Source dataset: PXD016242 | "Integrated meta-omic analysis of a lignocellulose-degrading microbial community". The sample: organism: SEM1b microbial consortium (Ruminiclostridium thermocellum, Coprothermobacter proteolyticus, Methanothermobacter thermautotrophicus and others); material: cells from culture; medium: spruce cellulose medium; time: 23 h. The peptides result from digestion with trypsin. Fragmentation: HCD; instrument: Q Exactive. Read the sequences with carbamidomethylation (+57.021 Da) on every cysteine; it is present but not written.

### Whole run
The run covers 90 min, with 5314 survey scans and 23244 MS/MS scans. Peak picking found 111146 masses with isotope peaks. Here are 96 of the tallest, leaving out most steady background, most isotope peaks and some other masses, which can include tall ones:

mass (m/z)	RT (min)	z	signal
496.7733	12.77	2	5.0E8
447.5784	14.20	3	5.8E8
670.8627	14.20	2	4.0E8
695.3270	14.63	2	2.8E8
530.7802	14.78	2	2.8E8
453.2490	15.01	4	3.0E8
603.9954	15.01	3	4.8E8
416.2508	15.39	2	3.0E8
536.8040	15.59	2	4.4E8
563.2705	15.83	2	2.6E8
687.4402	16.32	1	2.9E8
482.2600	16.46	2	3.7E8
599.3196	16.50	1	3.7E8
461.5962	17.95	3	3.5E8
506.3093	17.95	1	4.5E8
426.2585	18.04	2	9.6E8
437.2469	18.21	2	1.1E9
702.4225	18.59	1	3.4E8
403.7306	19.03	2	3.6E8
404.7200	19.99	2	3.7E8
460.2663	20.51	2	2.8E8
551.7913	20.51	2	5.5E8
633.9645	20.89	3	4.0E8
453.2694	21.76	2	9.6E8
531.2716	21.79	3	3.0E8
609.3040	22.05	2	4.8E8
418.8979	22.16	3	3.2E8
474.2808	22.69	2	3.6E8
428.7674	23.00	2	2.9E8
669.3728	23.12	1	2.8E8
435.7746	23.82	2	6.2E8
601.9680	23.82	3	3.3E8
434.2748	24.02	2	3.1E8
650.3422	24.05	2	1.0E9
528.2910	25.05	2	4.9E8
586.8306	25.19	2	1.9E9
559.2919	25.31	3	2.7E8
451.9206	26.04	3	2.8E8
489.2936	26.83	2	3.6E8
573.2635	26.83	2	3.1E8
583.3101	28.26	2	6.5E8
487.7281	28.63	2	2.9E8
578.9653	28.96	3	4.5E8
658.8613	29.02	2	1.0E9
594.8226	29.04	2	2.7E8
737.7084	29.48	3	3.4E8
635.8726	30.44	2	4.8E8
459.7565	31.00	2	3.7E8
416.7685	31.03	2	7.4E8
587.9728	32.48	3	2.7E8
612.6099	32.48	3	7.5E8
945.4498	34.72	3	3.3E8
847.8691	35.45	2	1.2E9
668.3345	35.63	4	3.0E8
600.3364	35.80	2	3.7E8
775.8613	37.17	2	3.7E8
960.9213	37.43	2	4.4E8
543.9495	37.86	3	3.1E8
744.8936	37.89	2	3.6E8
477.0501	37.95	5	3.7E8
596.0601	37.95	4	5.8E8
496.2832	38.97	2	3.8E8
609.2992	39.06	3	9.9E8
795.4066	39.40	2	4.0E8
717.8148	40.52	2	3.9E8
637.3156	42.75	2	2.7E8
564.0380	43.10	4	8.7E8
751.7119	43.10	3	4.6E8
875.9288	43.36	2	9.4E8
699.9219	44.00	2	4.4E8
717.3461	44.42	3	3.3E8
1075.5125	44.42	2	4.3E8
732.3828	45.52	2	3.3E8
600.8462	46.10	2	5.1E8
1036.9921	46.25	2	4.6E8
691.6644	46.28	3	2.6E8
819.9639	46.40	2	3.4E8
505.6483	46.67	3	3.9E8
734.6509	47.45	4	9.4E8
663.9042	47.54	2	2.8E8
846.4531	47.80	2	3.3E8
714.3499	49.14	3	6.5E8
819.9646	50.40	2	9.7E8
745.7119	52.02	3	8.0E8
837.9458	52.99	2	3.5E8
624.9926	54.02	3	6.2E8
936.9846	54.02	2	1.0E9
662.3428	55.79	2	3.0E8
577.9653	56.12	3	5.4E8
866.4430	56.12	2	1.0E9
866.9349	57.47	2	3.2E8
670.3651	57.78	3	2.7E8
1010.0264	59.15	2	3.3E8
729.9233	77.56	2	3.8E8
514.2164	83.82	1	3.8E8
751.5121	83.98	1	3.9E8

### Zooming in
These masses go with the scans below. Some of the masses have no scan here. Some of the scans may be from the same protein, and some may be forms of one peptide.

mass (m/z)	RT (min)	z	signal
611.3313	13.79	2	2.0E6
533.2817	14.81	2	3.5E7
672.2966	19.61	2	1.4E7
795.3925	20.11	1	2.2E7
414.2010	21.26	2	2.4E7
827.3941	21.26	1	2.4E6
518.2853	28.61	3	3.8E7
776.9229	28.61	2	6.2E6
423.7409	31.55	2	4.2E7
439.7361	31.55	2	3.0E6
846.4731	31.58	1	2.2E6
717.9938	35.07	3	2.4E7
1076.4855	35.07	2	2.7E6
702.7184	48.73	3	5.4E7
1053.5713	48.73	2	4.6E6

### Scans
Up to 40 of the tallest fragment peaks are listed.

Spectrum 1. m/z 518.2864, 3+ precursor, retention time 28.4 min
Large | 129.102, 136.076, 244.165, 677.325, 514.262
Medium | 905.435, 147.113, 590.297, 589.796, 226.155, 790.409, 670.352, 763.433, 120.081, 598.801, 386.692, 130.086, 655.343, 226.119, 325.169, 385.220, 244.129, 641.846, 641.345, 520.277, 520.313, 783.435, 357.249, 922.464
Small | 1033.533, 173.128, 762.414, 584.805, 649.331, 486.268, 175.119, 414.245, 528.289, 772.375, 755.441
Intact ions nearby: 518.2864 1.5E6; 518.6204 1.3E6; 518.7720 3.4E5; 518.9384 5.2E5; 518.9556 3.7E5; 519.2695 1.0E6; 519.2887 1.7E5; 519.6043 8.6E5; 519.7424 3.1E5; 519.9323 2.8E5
Ions assigned: 147.113: y1 | 244.165: y2 | 357.249: y3 | 520.313: y4 | 763.433: y6 | 385.220: b3 | 514.262: b4 | 677.325: b5 | 790.409: b6 | 905.435: b7 | 1033.533: b8 | 598.801: b9^2+ | 655.343: b10^2+ | 129.102: y1-H2O | 130.086: y1-NH3 | 226.155: y2-H2O | 589.796: b9-H2O^2+ | 486.268: a4 | 649.331: a5 | 762.414: a6 | 244.129: internal DK | 520.277: internal YLDK | 136.076: Imm-Y | 590.297: b9-H2O^2+ iso1
Match: IRDEYLDKYLPK - 0.99
Source protein: V-type ATP synthase beta chain (atpB, A3DHP1, Acetivibrio thermocellus)

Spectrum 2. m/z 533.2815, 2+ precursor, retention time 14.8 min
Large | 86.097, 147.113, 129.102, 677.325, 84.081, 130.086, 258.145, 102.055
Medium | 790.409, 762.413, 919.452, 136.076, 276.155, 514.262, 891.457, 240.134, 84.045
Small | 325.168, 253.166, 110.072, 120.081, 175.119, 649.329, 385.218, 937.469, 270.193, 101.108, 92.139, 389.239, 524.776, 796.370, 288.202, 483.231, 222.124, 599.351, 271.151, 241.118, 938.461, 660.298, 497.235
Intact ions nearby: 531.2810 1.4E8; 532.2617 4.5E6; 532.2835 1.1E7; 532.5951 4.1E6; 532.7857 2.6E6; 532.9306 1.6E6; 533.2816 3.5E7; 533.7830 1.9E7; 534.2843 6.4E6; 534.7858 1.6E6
Ions assigned: no assignments
Match: unknown

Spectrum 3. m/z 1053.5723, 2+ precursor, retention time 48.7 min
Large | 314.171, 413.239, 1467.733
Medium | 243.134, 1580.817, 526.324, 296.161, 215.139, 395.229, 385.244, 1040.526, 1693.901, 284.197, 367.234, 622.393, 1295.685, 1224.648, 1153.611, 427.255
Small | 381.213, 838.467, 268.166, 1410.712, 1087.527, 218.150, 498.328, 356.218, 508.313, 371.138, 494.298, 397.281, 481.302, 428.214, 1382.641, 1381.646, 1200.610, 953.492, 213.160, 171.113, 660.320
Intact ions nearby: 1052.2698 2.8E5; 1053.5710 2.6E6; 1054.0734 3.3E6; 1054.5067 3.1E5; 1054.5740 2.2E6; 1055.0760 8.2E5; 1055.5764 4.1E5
Ions assigned: 218.150: y2 | 381.213: y3 | 494.298: y4 | 622.393: y5 | 838.467: y7 | 953.492: y8 | 1040.526: y9 | 1153.611: y10 | 1224.648: y11 | 1295.685: y12 | 1410.712: y13 | 1467.733: y14 | 1580.817: y15 | 1693.901: y16 | 243.134: b2 | 314.171: b3 | 413.239: b4 | 526.324: b5 | 296.161: b3-H2O | 395.229: b4-H2O | 508.313: b5-H2O | 215.139: a2 | 385.244: a4 | 498.328: a5 | 171.113: internal AV | 213.160: internal VI | 284.197: internal LAV | 397.281: internal LAVI
Match: ELAVILGDAALSDTDKLYAK - 0.99
Source protein: V-type ATP synthase beta chain (atpB, A3DHP1, Acetivibrio thermocellus)

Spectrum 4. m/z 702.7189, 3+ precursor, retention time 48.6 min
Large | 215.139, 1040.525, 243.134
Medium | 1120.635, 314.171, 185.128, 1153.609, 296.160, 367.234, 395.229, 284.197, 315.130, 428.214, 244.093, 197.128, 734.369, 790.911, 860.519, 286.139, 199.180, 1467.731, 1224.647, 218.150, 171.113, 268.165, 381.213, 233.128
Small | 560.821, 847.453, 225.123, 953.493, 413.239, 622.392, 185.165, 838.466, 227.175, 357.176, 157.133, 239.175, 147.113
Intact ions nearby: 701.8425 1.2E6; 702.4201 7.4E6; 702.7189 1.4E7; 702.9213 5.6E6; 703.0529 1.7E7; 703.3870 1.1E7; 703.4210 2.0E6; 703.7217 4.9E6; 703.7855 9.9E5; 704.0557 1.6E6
The same neutral mass as scan 3, in a different charge state and at about the same time. Recurring here: scan 3's y3, y5, y7, y8, y9, y10, y11 and y14.
Ions assigned: 147.113: y1 | 218.150: y2 | 381.213: y3 | 622.392: y5 | 838.466: y7 | 953.493: y8 | 1040.525: y9 | 1153.609: y10 | 1224.647: y11 | 1467.731: y14 | 734.369: y14^2+ | 790.911: y15^2+ | 847.453: y16^2+ | 243.134: b2 | 314.171: b3 | 413.239: b4 | 225.123: b2-H2O | 296.160: b3-H2O | 395.229: b4-H2O | 215.139: a2 | 157.133: internal LA-CO | 171.113: internal AV | 185.128: internal LA | 199.180: internal IL-CO | 227.175: internal IL | 244.093: internal GDA | 284.197: internal LAV | 286.139: internal LGD | 315.130: internal GDAA | 357.176: internal LGDA
Match: ELAVILGDAALSDTDKLYAK - 0.99
Source protein: V-type ATP synthase beta chain (atpB, A3DHP1, Acetivibrio thermocellus)

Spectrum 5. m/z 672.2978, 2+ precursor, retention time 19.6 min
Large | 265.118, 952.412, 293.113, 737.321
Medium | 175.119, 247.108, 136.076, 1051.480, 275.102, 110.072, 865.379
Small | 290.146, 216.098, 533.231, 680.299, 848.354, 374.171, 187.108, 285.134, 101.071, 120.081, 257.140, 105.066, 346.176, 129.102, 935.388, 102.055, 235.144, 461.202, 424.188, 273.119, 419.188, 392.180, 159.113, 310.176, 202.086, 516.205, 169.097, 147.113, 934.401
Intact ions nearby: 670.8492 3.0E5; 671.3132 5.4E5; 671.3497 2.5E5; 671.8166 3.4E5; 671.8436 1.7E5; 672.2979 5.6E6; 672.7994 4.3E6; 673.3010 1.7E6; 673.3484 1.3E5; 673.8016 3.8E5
Ions assigned: 175.119: y1 | 290.146: y2 | 419.188: y3 | 533.231: y4 | 680.299: y5 | 737.321: y6 | 865.379: y7 | 952.412: y8 | 1051.480: y9 | 293.113: b2 | 392.180: b3 | 273.119: y2-NH3 | 516.205: y4-NH3 | 848.354: y7-NH3 | 424.188: y7-H2O^2+ | 934.401: y8-H2O | 935.388: y8-NH3 | 275.102: b2-H2O | 374.171: b3-H2O | 461.202: b4-H2O | 102.055: a1 | 265.118: a2 | 159.113: internal VS-CO | 169.097: internal VS-H2O | 187.108: internal VS | 216.098: internal SQ | 101.071: Imm-Q | 120.081: Imm-F | 136.076: Imm-Y
Match: EYVSQGFNEDR - 0.99
Source protein: V-type ATP synthase beta chain (atpB, A3DHP1, Acetivibrio thermocellus)

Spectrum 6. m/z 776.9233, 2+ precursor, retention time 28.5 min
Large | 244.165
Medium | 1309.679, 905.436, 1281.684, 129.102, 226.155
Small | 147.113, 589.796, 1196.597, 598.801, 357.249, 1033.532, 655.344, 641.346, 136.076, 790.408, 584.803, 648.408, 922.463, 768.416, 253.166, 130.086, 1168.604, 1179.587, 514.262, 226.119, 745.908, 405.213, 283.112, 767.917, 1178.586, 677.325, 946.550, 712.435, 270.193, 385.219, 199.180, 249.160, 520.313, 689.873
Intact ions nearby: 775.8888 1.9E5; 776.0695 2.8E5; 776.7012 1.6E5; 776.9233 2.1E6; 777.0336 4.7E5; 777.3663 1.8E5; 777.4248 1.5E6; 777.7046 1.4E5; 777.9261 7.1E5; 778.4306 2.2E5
The same neutral mass as scan 1, in a different charge state and at about the same time. Shared peaks include that scan's b7, b8, b9^2+, b10^2+, y1, y2, y3 and y4.
Ions assigned: 147.113: y1 | 244.165: y2 | 357.249: y3 | 520.313: y4 | 648.408: y5 | 270.193: b2 | 385.219: b3 | 514.262: b4 | 677.325: b5 | 790.408: b6 | 905.436: b7 | 1033.532: b8 | 1196.597: b9 | 598.801: b9^2+ | 1309.679: b10 | 655.344: b10^2+ | 129.102: y1-H2O | 130.086: y1-NH3 | 226.155: y2-H2O | 253.166: b2-NH3 | 1178.586: b9-H2O | 589.796: b9-H2O^2+ | 1168.604: a9 | 1281.684: a10 | 767.917: prec-H2O^2+ | 768.416: prec-NH3^2+ | 136.076: Imm-Y | 1179.587: b9-H2O iso1
Match: IRDEYLDKYLPK - 0.99
Source protein: V-type ATP synthase beta chain (atpB, A3DHP1, Acetivibrio thermocellus)

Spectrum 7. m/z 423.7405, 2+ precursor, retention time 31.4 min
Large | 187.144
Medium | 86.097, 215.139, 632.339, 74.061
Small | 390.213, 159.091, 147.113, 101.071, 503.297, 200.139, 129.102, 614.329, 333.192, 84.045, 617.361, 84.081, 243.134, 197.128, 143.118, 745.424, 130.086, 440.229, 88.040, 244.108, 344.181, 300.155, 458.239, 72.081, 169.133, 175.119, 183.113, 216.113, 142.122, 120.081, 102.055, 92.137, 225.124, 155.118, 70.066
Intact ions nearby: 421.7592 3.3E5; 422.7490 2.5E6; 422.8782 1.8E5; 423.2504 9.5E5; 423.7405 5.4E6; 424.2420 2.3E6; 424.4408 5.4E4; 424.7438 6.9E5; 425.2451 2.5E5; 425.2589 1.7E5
Ions assigned: 147.113: y1 | 333.192: y2 | 390.213: y3 | 503.297: y4 | 632.339: y5 | 745.424: y6 | 215.139: b2 | 344.181: b3 | 129.102: y1-H2O | 130.086: y1-NH3 | 614.329: y5-H2O | 197.128: b2-H2O | 74.061: a1 | 187.144: a2 | 216.113: internal GW-CO | 225.124: internal LE-H2O | 243.134: internal LE | 244.108: internal GW | 300.155: internal EIG | 84.045: Imm-E-H2O | 84.081: Imm-K-NH3 | 86.097: Imm-L/I | 102.055: Imm-E | 159.091: Imm-W
Match: TLEIGWK - 0.99
Source protein: V-type ATP synthase beta chain (atpB, A3DHP1, Acetivibrio thermocellus)

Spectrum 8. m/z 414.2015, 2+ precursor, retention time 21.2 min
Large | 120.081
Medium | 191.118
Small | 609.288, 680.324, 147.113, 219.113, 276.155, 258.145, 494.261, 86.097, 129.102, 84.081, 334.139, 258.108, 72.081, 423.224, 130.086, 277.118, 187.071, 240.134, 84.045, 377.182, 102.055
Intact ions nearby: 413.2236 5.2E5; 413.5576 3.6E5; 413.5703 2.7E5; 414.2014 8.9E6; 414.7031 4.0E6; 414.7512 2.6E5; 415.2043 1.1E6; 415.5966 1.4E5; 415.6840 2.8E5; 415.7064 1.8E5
Ions assigned: 147.113: y1 | 276.155: y2 | 423.224: y3 | 494.261: y4 | 609.288: y5 | 680.324: y6 | 219.113: b2 | 334.139: b3 | 129.102: y1-H2O | 130.086: y1-NH3 | 258.145: y2-H2O | 191.118: a2 | 187.071: internal AD | 258.108: internal ADA | 277.118: internal FE | 84.045: Imm-E-H2O | 84.081: Imm-K-NH3 | 102.055: Imm-E | 120.081: Imm-F
Match: FADAFEK - 0.99
Source protein: V-type ATP synthase beta chain (atpB, A3DHP1, Acetivibrio thermocellus)

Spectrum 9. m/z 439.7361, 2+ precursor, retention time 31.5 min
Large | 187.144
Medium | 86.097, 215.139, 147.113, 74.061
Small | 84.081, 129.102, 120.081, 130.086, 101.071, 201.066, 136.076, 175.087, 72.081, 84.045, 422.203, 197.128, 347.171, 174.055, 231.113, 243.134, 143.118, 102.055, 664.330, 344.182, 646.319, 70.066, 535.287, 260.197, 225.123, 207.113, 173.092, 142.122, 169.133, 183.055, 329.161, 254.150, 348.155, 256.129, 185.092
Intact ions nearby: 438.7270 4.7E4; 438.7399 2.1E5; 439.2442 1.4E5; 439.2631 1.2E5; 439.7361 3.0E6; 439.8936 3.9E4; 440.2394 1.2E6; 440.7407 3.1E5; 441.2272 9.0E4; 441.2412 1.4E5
Compared with scan 7, this peptide measures about 31.99 Da heavier. The peaks in common include that scan's b2, b3 and y1. Shifted by that mass: that scan's y3 to 422.203, y4 to 535.287, y5 to 664.330.
Ions assigned: 147.113: y1 | 422.203: y3 | 535.287: y4 | 664.330: y5 | 215.139: b2 | 344.182: b3 | 129.102: y1-H2O | 130.086: y1-NH3 | 347.171: y2-H2O | 348.155: y2-NH3 | 646.319: y5-H2O | 197.128: b2-H2O | 74.061: a1 | 187.144: a2 | 225.123: internal LE-H2O | 243.134: internal LE | 84.045: Imm-E-H2O | 84.081: Imm-K-NH3 | 86.097: Imm-L/I | 102.055: Imm-E
Match: TLEIGW[+31.9898]K - 0.90
Source protein: V-type ATP synthase beta chain (atpB, A3DHP1, Acetivibrio thermocellus)

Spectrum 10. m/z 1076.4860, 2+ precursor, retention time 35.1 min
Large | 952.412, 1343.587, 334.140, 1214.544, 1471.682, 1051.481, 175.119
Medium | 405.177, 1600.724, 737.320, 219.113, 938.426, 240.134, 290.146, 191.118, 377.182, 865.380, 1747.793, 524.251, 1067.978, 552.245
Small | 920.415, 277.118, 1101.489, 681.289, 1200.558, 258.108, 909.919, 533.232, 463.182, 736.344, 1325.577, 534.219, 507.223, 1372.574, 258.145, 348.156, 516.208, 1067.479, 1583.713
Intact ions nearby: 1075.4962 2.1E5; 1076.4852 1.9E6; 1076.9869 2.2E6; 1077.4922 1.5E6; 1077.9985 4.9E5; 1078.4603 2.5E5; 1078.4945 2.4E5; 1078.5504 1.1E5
Compared with scan 5, this peptide measures about 808.38 Da heavier. Recurring here: that scan's y1, y2, y4, y6, y7, y8 and y9. Moved by the same mass: scan 5's b2 to 1101.489 (b9 here), b3 to 1200.558 (b10 here).
Ions assigned: 175.119: y1 | 290.146: y2 | 533.232: y4 | 737.320: y6 | 865.380: y7 | 952.412: y8 | 1051.481: y9 | 1214.544: y10 | 1343.587: y11 | 1471.682: y12 | 736.344: y12^2+ | 1600.724: y13 | 1747.793: y14 | 909.919: y15^2+ | 219.113: b2 | 334.140: b3 | 405.177: b4 | 552.245: b5 | 681.289: b6 | 938.426: b8 | 1101.489: b9 | 1200.558: b10 | 516.208: y4-NH3 | 1325.577: y11-H2O | 920.415: b8-H2O | 191.118: a2 | 377.182: a4 | 524.251: a5 | 1067.479: prec-H2O^2+ | 1067.978: prec-NH3^2+ | 240.134: internal EK-H2O | 258.108: internal ADA | 258.145: internal EK | 277.118: internal FE | 348.156: internal AFE | 463.182: internal DAFE
Match: FADAFEKEYVSQGFNEDR - 0.99
Source protein: V-type ATP synthase beta chain (atpB, A3DHP1, Acetivibrio thermocellus)

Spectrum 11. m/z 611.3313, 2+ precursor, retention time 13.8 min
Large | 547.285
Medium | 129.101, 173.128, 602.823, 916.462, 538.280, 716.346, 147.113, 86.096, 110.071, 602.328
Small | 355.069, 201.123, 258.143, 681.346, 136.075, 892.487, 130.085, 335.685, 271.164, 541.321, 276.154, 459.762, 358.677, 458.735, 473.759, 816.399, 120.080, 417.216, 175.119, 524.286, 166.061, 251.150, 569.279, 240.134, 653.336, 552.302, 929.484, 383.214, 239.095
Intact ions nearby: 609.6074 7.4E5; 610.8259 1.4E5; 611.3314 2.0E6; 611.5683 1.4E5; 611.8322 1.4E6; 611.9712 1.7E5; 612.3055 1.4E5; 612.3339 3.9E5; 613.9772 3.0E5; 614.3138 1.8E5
Ions assigned: no assignments
Match: no peptide assigned

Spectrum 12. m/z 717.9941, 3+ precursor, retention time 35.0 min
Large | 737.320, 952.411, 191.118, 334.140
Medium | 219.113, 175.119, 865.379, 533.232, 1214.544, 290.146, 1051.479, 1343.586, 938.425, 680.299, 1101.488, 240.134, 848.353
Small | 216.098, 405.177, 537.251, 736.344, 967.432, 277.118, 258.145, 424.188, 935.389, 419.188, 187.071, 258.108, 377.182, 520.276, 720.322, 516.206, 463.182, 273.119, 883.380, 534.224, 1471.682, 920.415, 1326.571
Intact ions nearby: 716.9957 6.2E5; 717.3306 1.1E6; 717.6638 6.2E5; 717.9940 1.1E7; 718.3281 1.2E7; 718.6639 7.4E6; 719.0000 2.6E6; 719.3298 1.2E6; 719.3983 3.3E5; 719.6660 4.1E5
The same neutral mass as scan 10, in a different charge state and at about the same time. Recurring here: that scan's y6, y7, y8, y9, y10, y11, y12 and y12^2+.
Ions assigned: 175.119: y1 | 290.146: y2 | 419.188: y3 | 533.232: y4 | 680.299: y5 | 737.320: y6 | 865.379: y7 | 952.411: y8 | 1051.479: y9 | 1214.544: y10 | 1343.586: y11 | 1471.682: y12 | 736.344: y12^2+ | 967.432: y16^2+ | 219.113: b2 | 334.140: b3 | 405.177: b4 | 938.425: b8 | 1101.488: b9 | 273.119: y2-NH3 | 516.206: y4-NH3 | 848.353: y7-NH3 | 424.188: y7-H2O^2+ | 935.389: y8-NH3 | 920.415: b8-H2O | 191.118: a2 | 377.182: a4 | 187.071: internal AD | 216.098: internal SQ | 240.134: internal EK-H2O | 258.108: internal ADA | 258.145: internal EK | 277.118: internal FE | 463.182: internal DAFE | 520.276: internal KEYV
Match: FADAFEKEYVSQGFNEDR - 0.99
Source protein: V-type ATP synthase beta chain (atpB, A3DHP1, Acetivibrio thermocellus)

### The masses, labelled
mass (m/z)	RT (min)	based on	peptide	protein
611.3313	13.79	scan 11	no label	-
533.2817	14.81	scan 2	no label	-
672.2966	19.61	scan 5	EYVSQGFNEDR	atpB
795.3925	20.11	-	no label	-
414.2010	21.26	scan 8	FADAFEK	atpB
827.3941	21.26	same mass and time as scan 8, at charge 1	FADAFEK	atpB
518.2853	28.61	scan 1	IRDEYLDKYLPK	atpB
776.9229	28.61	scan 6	IRDEYLDKYLPK	atpB
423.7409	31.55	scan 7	TLEIGWK	atpB
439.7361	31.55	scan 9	TLEIGW[+31.9898]K	atpB
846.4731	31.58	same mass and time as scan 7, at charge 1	TLEIGWK	atpB
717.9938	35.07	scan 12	FADAFEKEYVSQGFNEDR	atpB
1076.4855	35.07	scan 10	FADAFEKEYVSQGFNEDR	atpB
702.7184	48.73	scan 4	ELAVILGDAALSDTDKLYAK	atpB
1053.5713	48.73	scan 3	ELAVILGDAALSDTDKLYAK	atpB

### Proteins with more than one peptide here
- Scans 1, 3, 4, 5, 6, 7, 8, 9, 10 and 12: 6 peptides of V-type ATP synthase beta chain (atpB, A3DHP1, Acetivibrio thermocellus). These scans cover residues 384-421, 426-432 and 445-456 of its 460 residues.